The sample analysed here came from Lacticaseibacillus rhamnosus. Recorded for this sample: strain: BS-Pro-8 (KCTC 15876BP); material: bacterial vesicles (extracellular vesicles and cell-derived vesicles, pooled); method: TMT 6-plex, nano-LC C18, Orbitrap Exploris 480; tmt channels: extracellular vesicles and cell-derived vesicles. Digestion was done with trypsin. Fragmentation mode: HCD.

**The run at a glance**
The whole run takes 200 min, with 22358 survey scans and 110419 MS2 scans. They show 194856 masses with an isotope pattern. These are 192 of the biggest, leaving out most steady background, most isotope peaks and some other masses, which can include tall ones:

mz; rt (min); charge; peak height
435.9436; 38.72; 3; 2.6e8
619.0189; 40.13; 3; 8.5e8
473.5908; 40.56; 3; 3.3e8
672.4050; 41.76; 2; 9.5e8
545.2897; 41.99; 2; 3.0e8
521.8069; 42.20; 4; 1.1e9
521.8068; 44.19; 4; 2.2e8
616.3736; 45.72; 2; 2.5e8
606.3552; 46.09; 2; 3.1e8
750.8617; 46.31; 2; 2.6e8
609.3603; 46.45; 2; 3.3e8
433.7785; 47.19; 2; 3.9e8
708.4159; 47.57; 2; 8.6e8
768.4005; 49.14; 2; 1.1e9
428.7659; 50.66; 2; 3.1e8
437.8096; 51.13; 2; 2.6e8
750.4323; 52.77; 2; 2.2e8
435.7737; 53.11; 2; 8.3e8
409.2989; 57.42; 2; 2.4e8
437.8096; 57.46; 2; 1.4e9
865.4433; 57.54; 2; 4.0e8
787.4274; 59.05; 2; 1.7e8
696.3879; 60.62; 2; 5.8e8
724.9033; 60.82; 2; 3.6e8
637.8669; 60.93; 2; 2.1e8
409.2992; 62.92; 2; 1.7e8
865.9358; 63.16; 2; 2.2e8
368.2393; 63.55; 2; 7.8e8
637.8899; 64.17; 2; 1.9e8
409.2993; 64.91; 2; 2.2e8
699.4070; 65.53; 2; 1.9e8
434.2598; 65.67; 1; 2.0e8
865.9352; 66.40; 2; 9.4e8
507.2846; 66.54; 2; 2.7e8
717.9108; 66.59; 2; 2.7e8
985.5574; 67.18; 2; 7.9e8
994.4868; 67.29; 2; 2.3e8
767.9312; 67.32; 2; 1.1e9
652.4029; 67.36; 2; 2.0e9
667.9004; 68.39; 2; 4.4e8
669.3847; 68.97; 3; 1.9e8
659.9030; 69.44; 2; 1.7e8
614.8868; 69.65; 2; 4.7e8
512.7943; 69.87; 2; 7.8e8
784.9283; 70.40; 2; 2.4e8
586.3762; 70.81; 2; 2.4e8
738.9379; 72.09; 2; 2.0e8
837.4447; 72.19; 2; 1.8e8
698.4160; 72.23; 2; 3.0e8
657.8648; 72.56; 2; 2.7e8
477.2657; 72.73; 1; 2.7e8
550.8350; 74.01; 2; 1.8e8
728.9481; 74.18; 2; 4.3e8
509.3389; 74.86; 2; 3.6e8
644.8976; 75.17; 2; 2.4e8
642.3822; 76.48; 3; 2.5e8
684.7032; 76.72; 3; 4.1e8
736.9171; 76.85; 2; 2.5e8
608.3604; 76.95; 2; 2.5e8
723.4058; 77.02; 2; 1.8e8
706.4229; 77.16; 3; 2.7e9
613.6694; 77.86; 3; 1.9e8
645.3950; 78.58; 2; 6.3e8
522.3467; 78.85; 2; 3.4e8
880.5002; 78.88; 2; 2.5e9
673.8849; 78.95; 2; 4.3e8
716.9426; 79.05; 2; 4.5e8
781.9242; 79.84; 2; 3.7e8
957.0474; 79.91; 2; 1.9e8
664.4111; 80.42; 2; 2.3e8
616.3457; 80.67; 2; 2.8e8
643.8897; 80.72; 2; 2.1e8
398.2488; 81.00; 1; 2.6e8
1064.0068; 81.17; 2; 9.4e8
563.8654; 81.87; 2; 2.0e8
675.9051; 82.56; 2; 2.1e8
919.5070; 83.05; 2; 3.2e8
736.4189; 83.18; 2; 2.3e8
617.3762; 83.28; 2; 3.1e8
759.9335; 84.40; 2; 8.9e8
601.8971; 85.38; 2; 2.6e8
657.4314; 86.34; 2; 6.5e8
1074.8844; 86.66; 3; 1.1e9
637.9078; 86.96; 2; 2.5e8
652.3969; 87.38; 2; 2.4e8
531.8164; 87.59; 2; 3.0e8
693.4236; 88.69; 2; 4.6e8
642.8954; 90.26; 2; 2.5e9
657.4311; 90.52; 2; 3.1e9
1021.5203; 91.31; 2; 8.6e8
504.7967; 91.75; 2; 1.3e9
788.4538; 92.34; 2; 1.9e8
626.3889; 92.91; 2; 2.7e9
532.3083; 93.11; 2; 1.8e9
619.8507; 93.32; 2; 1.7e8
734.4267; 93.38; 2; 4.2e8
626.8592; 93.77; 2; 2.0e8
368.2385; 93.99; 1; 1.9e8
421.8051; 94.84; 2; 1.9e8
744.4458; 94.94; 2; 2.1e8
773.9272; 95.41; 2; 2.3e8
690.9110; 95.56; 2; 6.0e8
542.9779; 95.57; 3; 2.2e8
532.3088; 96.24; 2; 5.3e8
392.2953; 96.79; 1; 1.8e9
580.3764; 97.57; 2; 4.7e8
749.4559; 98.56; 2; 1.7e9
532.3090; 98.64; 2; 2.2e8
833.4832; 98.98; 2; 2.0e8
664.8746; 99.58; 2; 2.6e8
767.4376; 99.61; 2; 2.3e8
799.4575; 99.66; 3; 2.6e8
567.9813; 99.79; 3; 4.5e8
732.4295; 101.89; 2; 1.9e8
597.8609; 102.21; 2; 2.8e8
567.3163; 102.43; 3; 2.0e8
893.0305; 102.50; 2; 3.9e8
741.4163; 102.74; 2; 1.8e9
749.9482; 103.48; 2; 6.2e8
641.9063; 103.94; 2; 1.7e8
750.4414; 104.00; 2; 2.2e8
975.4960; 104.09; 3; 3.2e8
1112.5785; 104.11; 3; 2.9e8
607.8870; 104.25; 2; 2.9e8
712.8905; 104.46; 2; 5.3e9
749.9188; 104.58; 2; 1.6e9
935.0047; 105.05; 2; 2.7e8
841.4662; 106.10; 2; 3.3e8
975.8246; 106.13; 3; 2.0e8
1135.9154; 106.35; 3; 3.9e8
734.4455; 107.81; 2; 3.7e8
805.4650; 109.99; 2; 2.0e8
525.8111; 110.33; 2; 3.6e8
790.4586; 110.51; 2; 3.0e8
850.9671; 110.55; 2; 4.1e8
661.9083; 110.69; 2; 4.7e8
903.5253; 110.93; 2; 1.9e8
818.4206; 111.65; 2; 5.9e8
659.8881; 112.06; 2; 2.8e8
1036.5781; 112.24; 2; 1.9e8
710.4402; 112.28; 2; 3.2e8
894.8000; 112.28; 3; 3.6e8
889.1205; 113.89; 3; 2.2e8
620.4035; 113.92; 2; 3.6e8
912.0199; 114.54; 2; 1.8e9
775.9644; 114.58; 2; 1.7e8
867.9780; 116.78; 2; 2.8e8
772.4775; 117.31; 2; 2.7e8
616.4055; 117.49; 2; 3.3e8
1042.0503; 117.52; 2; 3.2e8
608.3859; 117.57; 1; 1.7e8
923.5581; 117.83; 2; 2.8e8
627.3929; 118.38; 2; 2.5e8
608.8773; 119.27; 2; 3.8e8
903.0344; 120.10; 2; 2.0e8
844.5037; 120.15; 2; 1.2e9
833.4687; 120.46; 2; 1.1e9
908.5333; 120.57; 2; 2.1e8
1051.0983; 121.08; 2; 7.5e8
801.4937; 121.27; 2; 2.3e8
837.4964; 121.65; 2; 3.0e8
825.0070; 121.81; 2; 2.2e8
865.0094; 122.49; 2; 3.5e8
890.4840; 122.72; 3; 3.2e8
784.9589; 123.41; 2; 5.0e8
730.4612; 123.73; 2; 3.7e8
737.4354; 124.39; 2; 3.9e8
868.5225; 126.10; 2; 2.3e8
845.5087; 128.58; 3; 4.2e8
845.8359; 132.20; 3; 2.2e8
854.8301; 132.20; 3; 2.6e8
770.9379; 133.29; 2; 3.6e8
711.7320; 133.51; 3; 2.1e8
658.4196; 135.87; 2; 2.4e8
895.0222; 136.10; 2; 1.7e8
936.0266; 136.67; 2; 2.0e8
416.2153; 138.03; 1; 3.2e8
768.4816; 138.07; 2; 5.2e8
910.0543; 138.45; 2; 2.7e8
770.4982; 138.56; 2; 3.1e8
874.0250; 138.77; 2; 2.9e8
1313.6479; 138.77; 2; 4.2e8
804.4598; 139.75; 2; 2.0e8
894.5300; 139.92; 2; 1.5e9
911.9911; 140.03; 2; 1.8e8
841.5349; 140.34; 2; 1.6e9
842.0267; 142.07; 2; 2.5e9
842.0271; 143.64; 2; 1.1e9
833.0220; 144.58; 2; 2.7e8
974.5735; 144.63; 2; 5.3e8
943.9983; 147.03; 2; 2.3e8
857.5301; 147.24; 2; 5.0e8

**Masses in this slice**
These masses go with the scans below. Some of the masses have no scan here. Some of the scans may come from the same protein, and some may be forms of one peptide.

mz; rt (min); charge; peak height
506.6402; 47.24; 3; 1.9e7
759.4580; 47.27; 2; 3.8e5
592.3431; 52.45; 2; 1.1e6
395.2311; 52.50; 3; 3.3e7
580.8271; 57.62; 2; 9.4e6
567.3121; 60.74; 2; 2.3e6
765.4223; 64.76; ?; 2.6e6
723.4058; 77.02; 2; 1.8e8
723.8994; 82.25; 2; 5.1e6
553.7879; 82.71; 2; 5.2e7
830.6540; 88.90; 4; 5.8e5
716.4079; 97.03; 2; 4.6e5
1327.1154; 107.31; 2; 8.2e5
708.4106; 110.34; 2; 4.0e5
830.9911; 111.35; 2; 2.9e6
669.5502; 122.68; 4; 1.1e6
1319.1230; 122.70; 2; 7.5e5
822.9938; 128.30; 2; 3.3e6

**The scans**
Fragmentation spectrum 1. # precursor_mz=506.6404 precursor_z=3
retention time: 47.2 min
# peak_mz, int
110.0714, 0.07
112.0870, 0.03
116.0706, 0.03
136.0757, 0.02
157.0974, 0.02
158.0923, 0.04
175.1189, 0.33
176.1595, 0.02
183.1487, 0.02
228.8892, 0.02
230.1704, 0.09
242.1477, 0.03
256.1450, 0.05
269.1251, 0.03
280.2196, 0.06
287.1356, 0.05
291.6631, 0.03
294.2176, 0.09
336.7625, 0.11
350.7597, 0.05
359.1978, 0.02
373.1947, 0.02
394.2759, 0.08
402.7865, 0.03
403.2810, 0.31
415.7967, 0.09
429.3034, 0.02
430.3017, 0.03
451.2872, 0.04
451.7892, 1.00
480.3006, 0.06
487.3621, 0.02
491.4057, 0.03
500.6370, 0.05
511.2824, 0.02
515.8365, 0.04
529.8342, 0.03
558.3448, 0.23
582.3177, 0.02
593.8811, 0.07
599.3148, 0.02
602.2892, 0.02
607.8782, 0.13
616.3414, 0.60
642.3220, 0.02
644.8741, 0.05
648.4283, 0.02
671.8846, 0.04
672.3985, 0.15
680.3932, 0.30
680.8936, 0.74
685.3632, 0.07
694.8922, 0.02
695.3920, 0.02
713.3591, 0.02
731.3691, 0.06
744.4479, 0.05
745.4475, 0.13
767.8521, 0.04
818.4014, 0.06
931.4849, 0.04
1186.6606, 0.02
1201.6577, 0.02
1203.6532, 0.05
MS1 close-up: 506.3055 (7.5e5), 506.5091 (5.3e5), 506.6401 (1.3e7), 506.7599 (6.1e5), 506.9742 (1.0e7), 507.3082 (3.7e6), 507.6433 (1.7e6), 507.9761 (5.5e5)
Fragment annotation: {"y1": 175.1189, "y6": 616.3414, "y7": 731.3691, "y8": 818.4014, "y9": 931.4849, "b1^2": 294.2176, "b2^2": 350.7597, "b3^2": 394.2759, "b4^2": 451.7892, "b5^2": 480.3006, "b6^2": 529.8342, "b7^2": 558.3448, "b8^2": 607.8782, "b9^2": 672.3985, "y1-NH3": 158.0923, "y2-NH3": 287.1356, "y6-NH3": 599.3148, "y7-H2O": 713.3591, "parent-H2O^3": 500.6370, "internal GV": 157.0974, "immonium R-NH3": 112.0870, "cleaved tag": 230.1704}
ID: (+229.16)-K(+229.16)ISN(+0.98)GVGVER
Probability: 99%
Source protein: Large ribosomal subunit protein bL19 (rplS, A0A2A5L7A3)

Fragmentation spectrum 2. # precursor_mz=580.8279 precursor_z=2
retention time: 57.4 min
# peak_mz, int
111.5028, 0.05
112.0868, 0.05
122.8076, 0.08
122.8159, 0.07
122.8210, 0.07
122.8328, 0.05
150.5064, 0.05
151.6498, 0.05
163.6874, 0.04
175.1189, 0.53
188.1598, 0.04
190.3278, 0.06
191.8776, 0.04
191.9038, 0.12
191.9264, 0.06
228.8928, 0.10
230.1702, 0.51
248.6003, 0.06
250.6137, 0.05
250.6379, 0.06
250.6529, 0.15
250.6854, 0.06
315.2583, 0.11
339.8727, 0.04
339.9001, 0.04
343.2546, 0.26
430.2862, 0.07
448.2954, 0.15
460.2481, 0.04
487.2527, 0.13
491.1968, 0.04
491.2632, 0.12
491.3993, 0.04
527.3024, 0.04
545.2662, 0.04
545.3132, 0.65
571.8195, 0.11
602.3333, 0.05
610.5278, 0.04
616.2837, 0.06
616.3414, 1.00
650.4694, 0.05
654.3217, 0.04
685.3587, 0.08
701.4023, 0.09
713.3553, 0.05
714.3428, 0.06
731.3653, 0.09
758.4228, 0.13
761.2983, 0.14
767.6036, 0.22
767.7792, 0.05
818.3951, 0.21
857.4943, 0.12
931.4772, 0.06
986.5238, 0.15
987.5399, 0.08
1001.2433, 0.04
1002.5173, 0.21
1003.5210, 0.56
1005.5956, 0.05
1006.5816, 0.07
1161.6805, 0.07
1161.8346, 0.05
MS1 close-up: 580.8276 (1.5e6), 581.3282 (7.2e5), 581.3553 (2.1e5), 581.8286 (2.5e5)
Against scan 1, this peptide measures about 357.26 Da lighter. The peaks in common include scan 1's y1, y6, y7 and y8.
Fragment annotation: {"y1": 175.1189, "y4": 460.2481, "y6": 616.3414, "y7": 731.3653, "y8": 818.3951, "b1": 343.2546, "b2": 430.2862, "b3": 545.3132, "b4": 602.3333, "b5": 701.4023, "b6": 758.4228, "b7": 857.4943, "y7-H2O": 713.3553, "y7-NH3": 714.3428, "b3-H2O": 527.3024, "a1": 315.2583, "parent-H2O^2": 571.8195, "immonium R-NH3": 112.0868, "cleaved tag": 230.1702}
ID: (+229.16)-ISN(+0.98)GVGVER
Probability: 99%
Source protein: Large ribosomal subunit protein bL19 (rplS, A0A2A5L7A3)

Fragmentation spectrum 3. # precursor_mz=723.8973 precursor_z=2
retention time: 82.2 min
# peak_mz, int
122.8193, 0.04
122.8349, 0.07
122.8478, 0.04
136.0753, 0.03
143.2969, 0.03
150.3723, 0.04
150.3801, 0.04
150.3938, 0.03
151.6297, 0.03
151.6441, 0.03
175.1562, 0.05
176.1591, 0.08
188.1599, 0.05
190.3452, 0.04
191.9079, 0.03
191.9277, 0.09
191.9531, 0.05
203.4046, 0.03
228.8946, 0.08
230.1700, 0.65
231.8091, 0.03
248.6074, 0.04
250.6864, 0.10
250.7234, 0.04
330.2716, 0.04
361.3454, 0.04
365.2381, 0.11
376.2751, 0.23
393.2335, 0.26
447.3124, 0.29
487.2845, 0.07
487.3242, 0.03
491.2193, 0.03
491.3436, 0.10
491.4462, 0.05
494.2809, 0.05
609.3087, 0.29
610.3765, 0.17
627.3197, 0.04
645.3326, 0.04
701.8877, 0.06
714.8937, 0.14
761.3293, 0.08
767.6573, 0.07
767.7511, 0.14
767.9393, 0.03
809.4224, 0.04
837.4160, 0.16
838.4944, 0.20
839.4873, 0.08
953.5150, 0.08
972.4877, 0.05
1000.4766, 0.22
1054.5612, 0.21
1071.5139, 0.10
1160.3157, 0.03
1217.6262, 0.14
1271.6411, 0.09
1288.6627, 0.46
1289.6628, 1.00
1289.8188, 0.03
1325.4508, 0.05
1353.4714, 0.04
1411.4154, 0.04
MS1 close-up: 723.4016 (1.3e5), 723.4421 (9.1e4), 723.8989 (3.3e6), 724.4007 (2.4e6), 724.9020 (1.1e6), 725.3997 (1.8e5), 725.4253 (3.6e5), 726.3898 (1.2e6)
Fragment annotation: {"y1": 376.2751, "y2": 447.3124, "y3": 610.3765, "y5": 838.4944, "y6": 953.5150, "y7": 1054.5612, "b1": 393.2335, "b2": 494.2809, "b3": 609.3087, "b5": 837.4160, "b6": 1000.4766, "b7": 1071.5139, "a1": 365.2381, "a5": 809.4224, "a6": 972.4877, "parent-H2O^2": 714.8937, "immonium Y": 136.0753, "cleaved tag": 230.1700}
ID: (+229.16)-YTN(+0.98)DLYAK(+229.16)
Probability: 99%
Source protein: Ribonucleoside-diphosphate reductase subunit beta (BWR10_07075, A0AAC9LWH2)

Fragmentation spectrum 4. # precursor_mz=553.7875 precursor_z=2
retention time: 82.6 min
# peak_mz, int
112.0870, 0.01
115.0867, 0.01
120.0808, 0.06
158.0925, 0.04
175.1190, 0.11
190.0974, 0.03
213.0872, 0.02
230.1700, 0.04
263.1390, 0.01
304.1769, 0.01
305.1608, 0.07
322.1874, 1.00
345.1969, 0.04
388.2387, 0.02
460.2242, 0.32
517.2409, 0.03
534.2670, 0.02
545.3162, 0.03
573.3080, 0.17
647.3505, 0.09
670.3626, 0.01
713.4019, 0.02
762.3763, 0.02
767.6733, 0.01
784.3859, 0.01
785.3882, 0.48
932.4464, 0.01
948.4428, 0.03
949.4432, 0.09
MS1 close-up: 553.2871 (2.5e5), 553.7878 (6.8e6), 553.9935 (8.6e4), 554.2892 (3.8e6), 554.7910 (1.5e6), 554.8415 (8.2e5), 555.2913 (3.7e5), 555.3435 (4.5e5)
Fragment annotation: {"y1": 175.1190, "y2": 322.1874, "y4": 534.2670, "y5": 647.3505, "y6": 762.3763, "b1": 345.1969, "b2": 460.2242, "b3": 573.3080, "b4": 670.3626, "b5": 785.3882, "y1-NH3": 158.0925, "y2-H2O": 304.1769, "y2-NH3": 305.1608, "y4-NH3": 517.2409, "a3": 545.3162, "internal PD": 213.0872, "immonium R-NH3": 112.0870, "immonium F": 120.0808, "cleaved tag": 230.1700}
ID: (+229.16)-DDIPDFR
Probability: 99%
Source protein: Large ribosomal subunit protein bL19 (rplS, A0A2A5L7A3)

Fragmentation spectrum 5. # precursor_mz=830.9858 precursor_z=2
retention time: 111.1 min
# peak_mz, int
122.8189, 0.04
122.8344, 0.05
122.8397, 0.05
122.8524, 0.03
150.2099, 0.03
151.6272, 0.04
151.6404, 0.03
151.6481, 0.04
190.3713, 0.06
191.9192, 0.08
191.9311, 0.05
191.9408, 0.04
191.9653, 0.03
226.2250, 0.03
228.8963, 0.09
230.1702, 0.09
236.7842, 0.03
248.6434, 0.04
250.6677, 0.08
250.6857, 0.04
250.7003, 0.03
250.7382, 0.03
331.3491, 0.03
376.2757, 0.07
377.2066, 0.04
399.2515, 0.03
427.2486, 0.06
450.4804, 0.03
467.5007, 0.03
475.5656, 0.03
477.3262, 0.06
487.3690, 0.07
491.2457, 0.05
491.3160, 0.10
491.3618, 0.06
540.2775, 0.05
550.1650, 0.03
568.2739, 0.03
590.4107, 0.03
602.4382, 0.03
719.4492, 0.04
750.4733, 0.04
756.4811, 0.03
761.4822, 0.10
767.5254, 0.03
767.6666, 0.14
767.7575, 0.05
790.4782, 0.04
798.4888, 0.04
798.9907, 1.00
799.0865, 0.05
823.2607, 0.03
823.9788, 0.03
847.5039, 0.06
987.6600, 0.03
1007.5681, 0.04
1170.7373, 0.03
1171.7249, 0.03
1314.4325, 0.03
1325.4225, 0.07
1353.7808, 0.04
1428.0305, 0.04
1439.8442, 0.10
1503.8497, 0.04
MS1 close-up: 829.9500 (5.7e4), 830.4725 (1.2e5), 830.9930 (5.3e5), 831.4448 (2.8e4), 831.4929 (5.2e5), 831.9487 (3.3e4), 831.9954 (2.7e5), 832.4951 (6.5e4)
Fragment annotation: {"y1": 376.2757, "y2": 477.3262, "y3": 590.4107, "y4": 719.4492, "y5": 847.5039, "y8": 1170.7373, "b1": 377.2066, "b2": 491.2457, "b2-CH4SO": 427.2486, "b5-CH4SO": 750.4733, "b7-CH4SO": 1007.5681, "parent-CH4SO^2": 798.9907, "cleaved tag": 230.1702}
ID: (+229.16)-M(+15.99)NPLIQEITK(+229.16)
Probability: 90%
Source protein: Large ribosomal subunit protein bL19 (rplS, A0A2A5L7A3)

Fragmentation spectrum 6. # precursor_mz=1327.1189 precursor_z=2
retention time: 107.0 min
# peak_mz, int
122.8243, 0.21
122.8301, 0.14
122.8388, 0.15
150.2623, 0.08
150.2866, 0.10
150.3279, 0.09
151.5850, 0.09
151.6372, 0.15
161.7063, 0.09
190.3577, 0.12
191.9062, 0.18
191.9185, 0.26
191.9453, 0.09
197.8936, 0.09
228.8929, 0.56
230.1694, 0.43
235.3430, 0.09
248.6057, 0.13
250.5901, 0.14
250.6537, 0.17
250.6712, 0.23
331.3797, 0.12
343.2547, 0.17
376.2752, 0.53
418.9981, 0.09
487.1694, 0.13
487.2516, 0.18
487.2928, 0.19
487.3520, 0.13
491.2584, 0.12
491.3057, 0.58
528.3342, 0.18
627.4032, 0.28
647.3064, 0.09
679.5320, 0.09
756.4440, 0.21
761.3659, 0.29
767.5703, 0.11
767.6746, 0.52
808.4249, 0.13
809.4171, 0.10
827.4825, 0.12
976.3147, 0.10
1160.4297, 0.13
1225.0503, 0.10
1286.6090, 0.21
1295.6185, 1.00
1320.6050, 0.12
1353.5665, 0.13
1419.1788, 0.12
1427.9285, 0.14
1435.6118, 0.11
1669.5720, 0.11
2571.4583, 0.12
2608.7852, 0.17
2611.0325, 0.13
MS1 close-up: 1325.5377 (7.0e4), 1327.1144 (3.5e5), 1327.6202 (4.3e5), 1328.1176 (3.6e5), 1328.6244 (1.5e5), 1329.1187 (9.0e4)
Fragment annotation: {"y1": 376.2752, "y2": 491.3057, "y5": 808.4249, "y9": 1320.6050, "b1": 343.2547, "b3": 528.3342, "b4": 627.4032, "b5": 756.4440, "b6": 827.4825, "cleaved tag": 230.1694}
ID: (+229.16)-LGQVEAM(+15.99)EDDDYSFSTEDK(+229.16)
Probability: 99%
Source protein: Ribonucleoside-diphosphate reductase subunit beta (BWR10_07075, A0AAC9LWH2)

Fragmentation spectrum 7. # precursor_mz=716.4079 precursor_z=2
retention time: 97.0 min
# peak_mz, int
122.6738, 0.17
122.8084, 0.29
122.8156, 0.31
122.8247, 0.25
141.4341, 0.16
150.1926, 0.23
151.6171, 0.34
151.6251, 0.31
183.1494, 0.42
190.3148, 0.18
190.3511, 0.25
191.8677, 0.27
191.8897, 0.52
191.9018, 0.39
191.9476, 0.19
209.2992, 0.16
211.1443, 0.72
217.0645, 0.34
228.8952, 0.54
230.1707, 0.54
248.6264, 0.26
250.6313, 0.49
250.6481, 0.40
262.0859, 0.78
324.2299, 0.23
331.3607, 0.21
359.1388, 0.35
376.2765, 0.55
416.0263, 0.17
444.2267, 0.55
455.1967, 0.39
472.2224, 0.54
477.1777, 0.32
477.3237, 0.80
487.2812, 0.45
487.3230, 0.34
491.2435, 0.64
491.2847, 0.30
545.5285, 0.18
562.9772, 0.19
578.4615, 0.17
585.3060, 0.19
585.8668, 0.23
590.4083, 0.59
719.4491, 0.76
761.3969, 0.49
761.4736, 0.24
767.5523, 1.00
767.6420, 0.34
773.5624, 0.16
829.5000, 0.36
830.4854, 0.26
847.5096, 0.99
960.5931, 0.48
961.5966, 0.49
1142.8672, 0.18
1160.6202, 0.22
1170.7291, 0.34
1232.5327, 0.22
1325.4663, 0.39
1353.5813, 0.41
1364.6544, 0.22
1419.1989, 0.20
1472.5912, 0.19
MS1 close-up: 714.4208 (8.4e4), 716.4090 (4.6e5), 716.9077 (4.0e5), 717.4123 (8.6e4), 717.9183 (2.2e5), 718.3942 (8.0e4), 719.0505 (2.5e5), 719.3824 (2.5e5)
Against scan 5, this peptide measures about 229.16 Da lighter. Shared peaks include that scan's y1, y2, y3, y4, y5 and y8. Moved by the same mass: that scan's b2 to 262.0859.
Fragment annotation: {"y1": 376.2765, "y2": 477.3237, "y3": 590.4083, "y4": 719.4491, "y5": 847.5096, "y6": 960.5931, "y8": 1170.7291, "y8^2": 585.8668, "b2": 262.0859, "b3": 359.1388, "b4": 472.2224, "b5": 585.3060, "y5-H2O": 829.5000, "y5-NH3": 830.4854, "b4-NH3": 455.1967, "a4": 444.2267, "internal PLI": 324.2299, "cleaved tag": 230.1707, "y6 M+1": 961.5966}
ID: M(+15.99)NPLIQEITK(+229.16)
Probability: 99%
Source protein: Large ribosomal subunit protein bL19 (rplS, A0A2A5L7A3)

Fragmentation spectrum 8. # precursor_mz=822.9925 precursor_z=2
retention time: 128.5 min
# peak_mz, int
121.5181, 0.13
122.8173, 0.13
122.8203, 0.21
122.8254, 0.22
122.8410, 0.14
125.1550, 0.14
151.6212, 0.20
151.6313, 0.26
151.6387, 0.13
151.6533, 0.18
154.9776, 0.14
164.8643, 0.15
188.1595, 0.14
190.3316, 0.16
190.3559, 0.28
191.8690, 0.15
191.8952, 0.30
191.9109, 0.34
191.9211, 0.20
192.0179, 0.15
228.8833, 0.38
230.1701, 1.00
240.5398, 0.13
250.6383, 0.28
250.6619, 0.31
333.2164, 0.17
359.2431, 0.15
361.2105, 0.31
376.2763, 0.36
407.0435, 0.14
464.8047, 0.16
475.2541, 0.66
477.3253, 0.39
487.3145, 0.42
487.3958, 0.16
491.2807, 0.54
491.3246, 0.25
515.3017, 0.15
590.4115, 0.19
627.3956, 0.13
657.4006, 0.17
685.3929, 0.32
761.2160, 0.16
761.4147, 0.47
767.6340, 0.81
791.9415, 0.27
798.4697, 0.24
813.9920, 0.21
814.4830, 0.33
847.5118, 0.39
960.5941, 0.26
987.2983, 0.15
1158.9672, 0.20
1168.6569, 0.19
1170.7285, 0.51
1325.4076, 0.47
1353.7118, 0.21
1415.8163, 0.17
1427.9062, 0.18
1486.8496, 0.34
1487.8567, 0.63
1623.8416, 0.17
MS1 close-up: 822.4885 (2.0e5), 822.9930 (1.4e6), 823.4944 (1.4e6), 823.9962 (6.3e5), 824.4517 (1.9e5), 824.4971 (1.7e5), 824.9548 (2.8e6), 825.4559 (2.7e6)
Compared with scan 5, the neutral mass is about 15.99 Da lighter. Recurring here: that scan's y1, y2, y3, y5 and y8. Moved by the same mass: that scan's b1 to 361.2105, b2 to 475.2541.
Fragment annotation: {"y1": 376.2763, "y2": 477.3253, "y3": 590.4115, "y5": 847.5118, "y6": 960.5941, "y8": 1170.7285, "b1": 361.2105, "b2": 475.2541, "b4": 685.3929, "b5": 798.4697, "b8": 1168.6569, "a1": 333.2164, "a4": 657.4006, "parent-H2O^2": 813.9920, "parent-NH3^2": 814.4830, "cleaved tag": 230.1701}
ID: (+229.16)-MNPLIQEITK(+229.16)
Probability: 99%
Source protein: Large ribosomal subunit protein bL19 (rplS, A0A2A5L7A3)

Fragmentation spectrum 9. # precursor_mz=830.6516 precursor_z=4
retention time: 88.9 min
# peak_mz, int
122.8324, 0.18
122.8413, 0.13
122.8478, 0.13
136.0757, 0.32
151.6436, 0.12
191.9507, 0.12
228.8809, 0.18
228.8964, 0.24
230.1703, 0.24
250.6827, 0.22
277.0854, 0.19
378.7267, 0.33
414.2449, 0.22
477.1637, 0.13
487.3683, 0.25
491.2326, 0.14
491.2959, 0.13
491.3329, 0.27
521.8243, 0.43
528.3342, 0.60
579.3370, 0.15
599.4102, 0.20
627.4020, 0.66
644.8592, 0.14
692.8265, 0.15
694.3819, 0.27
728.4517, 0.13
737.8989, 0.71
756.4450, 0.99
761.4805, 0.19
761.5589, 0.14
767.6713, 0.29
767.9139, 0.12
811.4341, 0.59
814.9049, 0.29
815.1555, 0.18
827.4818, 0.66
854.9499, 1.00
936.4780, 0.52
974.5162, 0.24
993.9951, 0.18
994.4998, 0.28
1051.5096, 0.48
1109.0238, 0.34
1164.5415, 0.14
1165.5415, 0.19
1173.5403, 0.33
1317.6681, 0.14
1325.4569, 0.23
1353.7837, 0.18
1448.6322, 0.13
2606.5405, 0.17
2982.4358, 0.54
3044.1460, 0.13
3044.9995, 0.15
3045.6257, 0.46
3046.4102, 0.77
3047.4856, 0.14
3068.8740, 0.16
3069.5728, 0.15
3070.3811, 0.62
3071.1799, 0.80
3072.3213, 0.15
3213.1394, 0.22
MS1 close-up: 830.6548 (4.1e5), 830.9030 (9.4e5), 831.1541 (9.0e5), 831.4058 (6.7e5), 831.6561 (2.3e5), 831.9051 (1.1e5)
Compared with scan 6, this peptide measures about 666.35 Da heavier. Shared peaks include that scan's b3, b4, b5 and b6.
Fragment annotation: {"y5^2": 521.8243, "y6^2": 579.3370, "y8^2": 694.3819, "y9^2": 737.8989, "y10^2": 811.4341, "y11^2": 854.9499, "y12^2": 936.4780, "y13^2": 993.9951, "y14^2": 1051.5096, "y15^2": 1109.0238, "y16^2": 1173.5403, "b3": 528.3342, "b4": 627.4020, "b5": 756.4450, "b6": 827.4818, "b7": 974.5162, "b11": 1448.6322, "y16-H2O^2": 1164.5415, "a4": 599.4102, "a5": 728.4517, "internal M(+15.99)E": 277.0854, "internal EAM(+15.99)E": 477.1637, "immonium Y": 136.0757, "cleaved tag": 230.1703, "y13^2 M+1": 994.4998}
ID: (+229.16)-LGQVEAM(+15.99)EDDDYSFSTEDK(+229.16)GHK(+229.16)D
Probability: 99%
Source protein: Ribonucleoside-diphosphate reductase subunit beta (BWR10_07075, A0AAC9LWH2)

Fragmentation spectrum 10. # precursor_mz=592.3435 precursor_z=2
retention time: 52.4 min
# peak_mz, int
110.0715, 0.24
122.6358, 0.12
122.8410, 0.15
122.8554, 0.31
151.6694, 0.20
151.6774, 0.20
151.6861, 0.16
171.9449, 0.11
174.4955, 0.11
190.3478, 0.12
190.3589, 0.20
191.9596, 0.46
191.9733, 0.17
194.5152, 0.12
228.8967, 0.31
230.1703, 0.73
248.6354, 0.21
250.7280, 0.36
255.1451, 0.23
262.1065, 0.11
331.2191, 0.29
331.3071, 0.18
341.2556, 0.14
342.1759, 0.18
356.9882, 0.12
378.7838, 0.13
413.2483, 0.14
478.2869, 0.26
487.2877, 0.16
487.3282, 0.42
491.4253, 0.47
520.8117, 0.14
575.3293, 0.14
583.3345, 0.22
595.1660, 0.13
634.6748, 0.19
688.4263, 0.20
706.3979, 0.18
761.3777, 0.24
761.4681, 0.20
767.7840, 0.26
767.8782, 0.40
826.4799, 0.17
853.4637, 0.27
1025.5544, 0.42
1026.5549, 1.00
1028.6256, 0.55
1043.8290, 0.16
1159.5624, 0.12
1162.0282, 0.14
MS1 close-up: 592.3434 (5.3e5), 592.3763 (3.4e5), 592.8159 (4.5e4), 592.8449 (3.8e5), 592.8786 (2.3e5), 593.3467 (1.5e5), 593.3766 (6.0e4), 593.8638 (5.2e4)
Fragment annotation: {"y4^2": 248.6354, "y6": 706.3979, "y7": 853.4637, "b1": 331.2191, "b2": 478.2869, "b3": 575.3293, "b4": 688.4263, "b5^2": 413.2483, "y2-NH3": 255.1451, "y3-NH3": 342.1759, "parent-H2O^2": 583.3345, "immonium H": 110.0715, "cleaved tag": 230.1703}
ID: (+229.16)-TFPLHSPR
Probability: 95%
Source protein: Large ribosomal subunit protein bL19 (rplS, A0A2A5L7A3)

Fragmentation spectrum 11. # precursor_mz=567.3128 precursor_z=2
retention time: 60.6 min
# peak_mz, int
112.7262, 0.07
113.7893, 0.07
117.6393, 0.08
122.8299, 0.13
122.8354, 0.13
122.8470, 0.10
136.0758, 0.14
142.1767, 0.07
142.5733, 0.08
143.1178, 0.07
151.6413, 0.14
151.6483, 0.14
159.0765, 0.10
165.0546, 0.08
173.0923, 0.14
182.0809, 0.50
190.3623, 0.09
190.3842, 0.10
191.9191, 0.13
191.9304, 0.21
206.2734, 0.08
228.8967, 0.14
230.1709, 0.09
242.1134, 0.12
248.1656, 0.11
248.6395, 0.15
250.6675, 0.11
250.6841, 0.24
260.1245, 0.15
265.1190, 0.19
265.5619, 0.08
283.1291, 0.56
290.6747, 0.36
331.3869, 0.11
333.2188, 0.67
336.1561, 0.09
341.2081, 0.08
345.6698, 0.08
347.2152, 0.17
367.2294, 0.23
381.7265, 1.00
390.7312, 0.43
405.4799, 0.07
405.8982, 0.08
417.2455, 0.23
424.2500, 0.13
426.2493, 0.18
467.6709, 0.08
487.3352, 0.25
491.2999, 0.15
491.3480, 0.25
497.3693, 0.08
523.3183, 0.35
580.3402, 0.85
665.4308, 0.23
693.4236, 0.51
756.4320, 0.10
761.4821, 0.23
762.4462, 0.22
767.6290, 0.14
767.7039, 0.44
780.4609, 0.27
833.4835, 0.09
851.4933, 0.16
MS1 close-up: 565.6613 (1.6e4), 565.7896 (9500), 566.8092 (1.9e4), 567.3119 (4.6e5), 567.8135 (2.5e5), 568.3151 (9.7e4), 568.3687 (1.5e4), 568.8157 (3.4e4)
Fragment annotation: {"y1": 182.0809, "y2": 283.1291, "b1": 367.2294, "b2": 424.2500, "b3": 523.3183, "b4": 580.3402, "b4^2": 290.6747, "b5": 693.4236, "b5^2": 347.2152, "b6": 780.4609, "b6^2": 390.7312, "b7": 851.4933, "b7^2": 426.2493, "y2-H2O": 265.1190, "y3-H2O": 336.1561, "b6-H2O": 762.4462, "b6-H2O^2": 381.7265, "b7-H2O": 833.4835, "b7-H2O^2": 417.2455, "a5": 665.4308, "internal SA": 159.0765, "internal AT": 173.0923, "internal SAT-H2O": 242.1134, "internal SAT": 260.1245, "immonium Y": 136.0758, "cleaved tag": 230.1709}
ID: (+229.16)-HGVGISATY
Probability: 99%
Source protein: Large ribosomal subunit protein bL19 (rplS, A0A2A5L7A3)

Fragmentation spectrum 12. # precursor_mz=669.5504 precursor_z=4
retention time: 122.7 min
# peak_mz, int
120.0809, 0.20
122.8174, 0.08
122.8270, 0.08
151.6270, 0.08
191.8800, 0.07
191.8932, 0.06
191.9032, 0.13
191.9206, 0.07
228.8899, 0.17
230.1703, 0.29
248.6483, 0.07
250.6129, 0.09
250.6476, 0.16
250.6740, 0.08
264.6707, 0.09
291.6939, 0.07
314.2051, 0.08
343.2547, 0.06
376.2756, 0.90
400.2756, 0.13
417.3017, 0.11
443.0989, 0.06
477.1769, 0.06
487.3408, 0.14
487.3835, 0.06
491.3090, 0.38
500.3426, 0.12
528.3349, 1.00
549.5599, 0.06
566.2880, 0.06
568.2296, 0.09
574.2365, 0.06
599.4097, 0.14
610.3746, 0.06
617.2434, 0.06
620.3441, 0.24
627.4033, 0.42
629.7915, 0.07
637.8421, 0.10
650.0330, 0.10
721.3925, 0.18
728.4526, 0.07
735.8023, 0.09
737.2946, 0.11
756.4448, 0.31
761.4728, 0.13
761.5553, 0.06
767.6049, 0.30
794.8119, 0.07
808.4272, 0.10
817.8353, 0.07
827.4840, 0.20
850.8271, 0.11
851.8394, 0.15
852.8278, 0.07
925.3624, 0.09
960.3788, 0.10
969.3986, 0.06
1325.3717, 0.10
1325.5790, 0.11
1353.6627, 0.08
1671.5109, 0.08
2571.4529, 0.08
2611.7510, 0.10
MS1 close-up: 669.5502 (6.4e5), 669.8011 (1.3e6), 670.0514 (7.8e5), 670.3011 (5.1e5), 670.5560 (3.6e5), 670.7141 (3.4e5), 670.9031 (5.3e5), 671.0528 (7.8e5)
Relative to scan 6, the neutral mass is about 21.95 Da heavier. Recurring here: that scan's b1, b3, b4, b5, b6, y1 and y5.
Fragment annotation: {"y1": 376.2756, "y3": 620.3441, "y4": 721.3925, "y5": 808.4272, "y10^2": 737.2946, "y11^2": 794.8119, "y14^2": 960.3788, "b1": 343.2547, "b2": 400.2756, "b3": 528.3349, "b4": 627.4033, "b5": 756.4448, "b6": 827.4840, "y12-NH3^2": 850.8271, "b4-NH3": 610.3746, "a3": 500.3426, "a4": 599.4097, "a5": 728.4526, "immonium F": 120.0809, "cleaved tag": 230.1703}
ID: (+229.16)-LGQVEAMEDDDYSFSTEDK(+229.16) + a calcium ion in place of two protons (+37.947 Da) (site open)
Probability: 90%
Source protein: Ribonucleoside-diphosphate reductase subunit beta (BWR10_07075, A0AAC9LWH2)

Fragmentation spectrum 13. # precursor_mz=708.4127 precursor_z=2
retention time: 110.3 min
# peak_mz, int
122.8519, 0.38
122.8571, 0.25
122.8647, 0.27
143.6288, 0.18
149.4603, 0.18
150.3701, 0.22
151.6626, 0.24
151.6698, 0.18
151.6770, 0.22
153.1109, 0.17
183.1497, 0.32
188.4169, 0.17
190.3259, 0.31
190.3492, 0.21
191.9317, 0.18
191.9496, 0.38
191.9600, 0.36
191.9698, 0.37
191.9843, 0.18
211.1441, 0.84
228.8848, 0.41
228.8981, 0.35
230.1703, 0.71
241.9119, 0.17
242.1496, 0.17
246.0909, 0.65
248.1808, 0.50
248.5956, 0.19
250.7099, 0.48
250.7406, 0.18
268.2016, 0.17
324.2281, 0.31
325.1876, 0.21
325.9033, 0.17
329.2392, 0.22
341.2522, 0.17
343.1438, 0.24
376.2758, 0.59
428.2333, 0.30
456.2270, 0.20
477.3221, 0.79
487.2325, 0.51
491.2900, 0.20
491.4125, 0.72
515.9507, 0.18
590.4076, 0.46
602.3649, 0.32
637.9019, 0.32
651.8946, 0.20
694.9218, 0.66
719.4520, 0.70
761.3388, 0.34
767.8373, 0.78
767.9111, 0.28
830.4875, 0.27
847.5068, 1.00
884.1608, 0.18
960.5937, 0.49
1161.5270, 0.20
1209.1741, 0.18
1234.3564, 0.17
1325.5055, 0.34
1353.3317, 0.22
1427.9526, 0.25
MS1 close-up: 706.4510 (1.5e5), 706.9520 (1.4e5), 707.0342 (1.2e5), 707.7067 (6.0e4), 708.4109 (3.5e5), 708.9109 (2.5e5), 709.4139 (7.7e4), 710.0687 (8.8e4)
Relative to scan 8, this peptide measures about 229.16 Da lighter. Recurring here: scan 8's y1, y2, y3, y5 and y6. Moved by the same mass: that scan's b2 to 246.0909, b4 to 456.2270.
Fragment annotation: {"y1": 376.2758, "y2": 477.3221, "y3": 590.4076, "y4": 719.4520, "y5": 847.5068, "y6": 960.5937, "b2": 246.0909, "b3": 343.1438, "b4": 456.2270, "y5-NH3": 830.4875, "a4": 428.2333, "internal PLI": 324.2281, "internal NPL": 325.1876, "cleaved tag": 230.1703}
ID: MNPLIQEITK(+229.16)
Probability: 99%
Source protein: Large ribosomal subunit protein bL19 (rplS, A0A2A5L7A3)

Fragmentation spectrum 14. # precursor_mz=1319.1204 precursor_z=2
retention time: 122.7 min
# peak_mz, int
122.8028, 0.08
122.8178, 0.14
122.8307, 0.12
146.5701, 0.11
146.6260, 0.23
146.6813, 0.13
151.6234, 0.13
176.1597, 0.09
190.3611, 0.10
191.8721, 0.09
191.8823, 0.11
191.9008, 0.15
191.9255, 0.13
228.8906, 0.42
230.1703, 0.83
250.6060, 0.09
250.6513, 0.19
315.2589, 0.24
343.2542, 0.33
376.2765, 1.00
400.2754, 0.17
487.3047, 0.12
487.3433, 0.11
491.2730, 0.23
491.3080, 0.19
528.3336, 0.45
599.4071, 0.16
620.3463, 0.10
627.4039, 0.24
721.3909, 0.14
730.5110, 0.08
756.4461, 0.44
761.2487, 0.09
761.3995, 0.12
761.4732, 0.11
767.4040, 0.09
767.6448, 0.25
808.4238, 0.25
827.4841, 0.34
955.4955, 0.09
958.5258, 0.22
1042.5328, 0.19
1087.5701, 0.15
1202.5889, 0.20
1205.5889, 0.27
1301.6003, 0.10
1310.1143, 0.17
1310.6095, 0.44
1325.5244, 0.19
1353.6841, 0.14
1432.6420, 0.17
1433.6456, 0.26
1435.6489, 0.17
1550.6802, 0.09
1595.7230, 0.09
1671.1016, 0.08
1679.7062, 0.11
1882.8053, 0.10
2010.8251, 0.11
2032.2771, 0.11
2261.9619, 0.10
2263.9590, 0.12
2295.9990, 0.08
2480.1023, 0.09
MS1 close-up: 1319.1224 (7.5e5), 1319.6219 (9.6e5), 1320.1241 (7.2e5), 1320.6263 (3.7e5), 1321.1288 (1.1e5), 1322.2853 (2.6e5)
Against scan 6, this peptide measures about 16.00 Da lighter. The peaks in common include scan 6's b1, b3, b4, b5, b6, y1, y2 and y5.
Fragment annotation: {"y1": 376.2765, "y2": 491.3080, "y3": 620.3463, "y4": 721.3909, "y5": 808.4238, "y6": 955.4955, "y7": 1042.5328, "y8": 1205.5889, "y10": 1435.6489, "y11": 1550.6802, "y12": 1679.7062, "y15": 2010.8251, "b1": 343.2542, "b2": 400.2754, "b3": 528.3336, "b4": 627.4039, "b5": 756.4461, "b6": 827.4841, "b7": 958.5258, "b8": 1087.5701, "b9": 1202.5889, "b11": 1432.6420, "b12": 1595.7230, "b18": 2261.9619, "a1": 315.2589, "a4": 599.4071, "parent-H2O^2": 1310.1143, "parent-NH3^2": 1310.6095, "cleaved tag": 230.1703, "b11 M+1": 1433.6456}
ID: (+229.16)-LGQVEAMEDDDYSFSTEDK(+229.16)
Probability: 99%
Source protein: Ribonucleoside-diphosphate reductase subunit beta (BWR10_07075, A0AAC9LWH2)

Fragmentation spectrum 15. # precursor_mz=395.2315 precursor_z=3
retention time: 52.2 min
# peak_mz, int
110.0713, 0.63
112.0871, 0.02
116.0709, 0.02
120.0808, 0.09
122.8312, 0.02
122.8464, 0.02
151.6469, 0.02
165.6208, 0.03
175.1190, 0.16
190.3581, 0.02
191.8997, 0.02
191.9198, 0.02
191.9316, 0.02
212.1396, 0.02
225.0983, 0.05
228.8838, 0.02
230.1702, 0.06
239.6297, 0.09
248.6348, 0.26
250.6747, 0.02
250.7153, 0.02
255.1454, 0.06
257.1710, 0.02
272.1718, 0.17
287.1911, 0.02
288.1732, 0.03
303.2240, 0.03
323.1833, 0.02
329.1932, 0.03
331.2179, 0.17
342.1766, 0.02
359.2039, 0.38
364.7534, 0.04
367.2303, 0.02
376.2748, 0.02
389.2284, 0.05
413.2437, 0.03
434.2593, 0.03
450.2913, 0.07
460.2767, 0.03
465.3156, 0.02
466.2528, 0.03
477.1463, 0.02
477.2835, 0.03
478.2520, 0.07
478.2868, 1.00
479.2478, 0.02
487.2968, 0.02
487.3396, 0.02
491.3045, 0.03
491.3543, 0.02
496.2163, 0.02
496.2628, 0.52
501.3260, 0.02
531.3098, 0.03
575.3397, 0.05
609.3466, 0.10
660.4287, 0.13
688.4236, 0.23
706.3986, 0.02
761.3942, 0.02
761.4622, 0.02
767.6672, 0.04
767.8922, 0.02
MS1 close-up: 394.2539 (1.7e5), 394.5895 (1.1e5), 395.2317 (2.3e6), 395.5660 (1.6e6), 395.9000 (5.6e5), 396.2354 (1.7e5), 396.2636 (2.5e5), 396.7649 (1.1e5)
The same neutral mass as scan 10, at another charge and at about the same time. Recurring here: that scan's b1, b2, b3, b4, b5^2, y4^2 and y6.
Fragment annotation: {"y1": 175.1190, "y2": 272.1718, "y3": 359.2039, "y4": 496.2628, "y4^2": 248.6348, "y5": 609.3466, "y6": 706.3986, "b1": 331.2179, "b2": 478.2868, "b3": 575.3397, "b4": 688.4236, "b5^2": 413.2437, "y2-NH3": 255.1454, "y3-NH3": 342.1766, "y4-H2O": 478.2520, "y4-H2O^2": 239.6297, "b2-H2O": 460.2767, "a1": 303.2240, "a2": 450.2913, "a4": 660.4287, "parent-H2O^3": 389.2284, "internal HS": 225.0983, "immonium H": 110.0713, "immonium R-NH3": 112.0871, "immonium F": 120.0808, "cleaved tag": 230.1702}
ID: (+229.16)-TFPLHSPR
Probability: 99%
Source protein: Large ribosomal subunit protein bL19 (rplS, A0A2A5L7A3)

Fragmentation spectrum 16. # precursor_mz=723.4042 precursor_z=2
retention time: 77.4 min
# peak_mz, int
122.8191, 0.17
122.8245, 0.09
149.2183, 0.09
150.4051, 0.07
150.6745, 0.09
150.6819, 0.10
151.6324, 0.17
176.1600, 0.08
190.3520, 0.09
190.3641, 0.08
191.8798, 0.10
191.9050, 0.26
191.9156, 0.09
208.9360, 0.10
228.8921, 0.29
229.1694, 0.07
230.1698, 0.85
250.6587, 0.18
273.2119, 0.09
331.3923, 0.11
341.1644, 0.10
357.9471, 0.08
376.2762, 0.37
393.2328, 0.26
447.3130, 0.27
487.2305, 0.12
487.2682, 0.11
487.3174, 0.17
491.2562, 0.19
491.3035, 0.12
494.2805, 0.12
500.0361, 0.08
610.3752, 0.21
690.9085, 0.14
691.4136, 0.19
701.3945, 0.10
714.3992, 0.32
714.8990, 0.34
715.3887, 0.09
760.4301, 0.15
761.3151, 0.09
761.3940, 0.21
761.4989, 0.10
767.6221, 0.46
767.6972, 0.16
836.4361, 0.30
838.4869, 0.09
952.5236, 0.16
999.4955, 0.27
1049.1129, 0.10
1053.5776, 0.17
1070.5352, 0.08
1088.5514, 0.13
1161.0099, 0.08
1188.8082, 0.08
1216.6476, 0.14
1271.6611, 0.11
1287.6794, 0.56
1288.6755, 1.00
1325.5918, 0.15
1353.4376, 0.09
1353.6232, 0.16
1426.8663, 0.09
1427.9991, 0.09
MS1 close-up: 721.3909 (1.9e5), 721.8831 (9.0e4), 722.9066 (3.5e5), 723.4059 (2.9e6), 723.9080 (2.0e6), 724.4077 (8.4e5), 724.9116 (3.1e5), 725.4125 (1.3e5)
Compared with scan 3, this peptide measures about 0.99 Da lighter. Recurring here: scan 3's b1, b2, y1, y2, y3 and y5. Moved by the same mass: that scan's b5 to 836.4361, b6 to 999.4955, b7 to 1070.5352, y6 to 952.5236, y7 to 1053.5776.
Fragment annotation: {"y1": 376.2762, "y2": 447.3130, "y3": 610.3752, "y5": 838.4869, "y6": 952.5236, "y7": 1053.5776, "b1": 393.2328, "b2": 494.2805, "b5": 836.4361, "b6": 999.4955, "b7": 1070.5352, "parent-H2O^2": 714.3992, "parent-NH3^2": 714.8990, "cleaved tag": 230.1698}
ID: (+229.16)-YTNDLYAK(+229.16)
Probability: 99%
Source protein: Ribonucleoside-diphosphate reductase subunit beta (BWR10_07075, A0AAC9LWH2)

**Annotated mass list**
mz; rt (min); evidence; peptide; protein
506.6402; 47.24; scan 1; (+229.16)-K(+229.16)ISN(+0.98)GVGVER; rplS
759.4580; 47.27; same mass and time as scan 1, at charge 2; (+229.16)-K(+229.16)ISN(+0.98)GVGVER; rplS
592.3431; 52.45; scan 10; (+229.16)-TFPLHSPR; rplS
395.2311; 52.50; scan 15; (+229.16)-TFPLHSPR; rplS
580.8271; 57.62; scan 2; (+229.16)-ISN(+0.98)GVGVER; rplS
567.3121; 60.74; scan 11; (+229.16)-HGVGISATY; rplS
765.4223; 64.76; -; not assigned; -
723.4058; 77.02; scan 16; (+229.16)-YTNDLYAK(+229.16); Ribonucleoside-diphosphate reductase subunit beta (A0AAC9LWH2)
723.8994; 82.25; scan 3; (+229.16)-YTN(+0.98)DLYAK(+229.16); Ribonucleoside-diphosphate reductase subunit beta (A0AAC9LWH2)
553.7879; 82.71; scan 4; (+229.16)-DDIPDFR; rplS
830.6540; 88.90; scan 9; (+229.16)-LGQVEAM(+15.99)EDDDYSFSTEDK(+229.16)GHK(+229.16)D; Ribonucleoside-diphosphate reductase subunit beta (A0AAC9LWH2)
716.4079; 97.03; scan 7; M(+15.99)NPLIQEITK(+229.16); rplS
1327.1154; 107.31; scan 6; (+229.16)-LGQVEAM(+15.99)EDDDYSFSTEDK(+229.16); Ribonucleoside-diphosphate reductase subunit beta (A0AAC9LWH2)
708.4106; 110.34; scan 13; MNPLIQEITK(+229.16); rplS
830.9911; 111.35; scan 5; (+229.16)-M(+15.99)NPLIQEITK(+229.16); rplS
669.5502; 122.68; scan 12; (+229.16)-LGQVEAMEDDDYSFSTEDK(+229.16) + a calcium ion in place of two protons (+37.947 Da) (site open); Ribonucleoside-diphosphate reductase subunit beta (A0AAC9LWH2)
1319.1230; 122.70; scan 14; (+229.16)-LGQVEAMEDDDYSFSTEDK(+229.16); Ribonucleoside-diphosphate reductase subunit beta (A0AAC9LWH2)
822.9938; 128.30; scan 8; (+229.16)-MNPLIQEITK(+229.16); rplS

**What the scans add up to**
- Scans 1, 2, 4, 5, 7, 8, 10, 11, 13 and 15: 6 peptides of Large ribosomal subunit protein bL19 (rplS, A0A2A5L7A3). These scans cover residues 1-10, 15-21, 51-59 and 63-80 of its 115 residues.
- Scans 3, 6, 9, 12, 14 and 16: 3 peptides of Ribonucleoside-diphosphate reductase subunit beta (BWR10_07075, A0AAC9LWH2). These scans cover residues 235-242 and 304-326 of its 326 residues.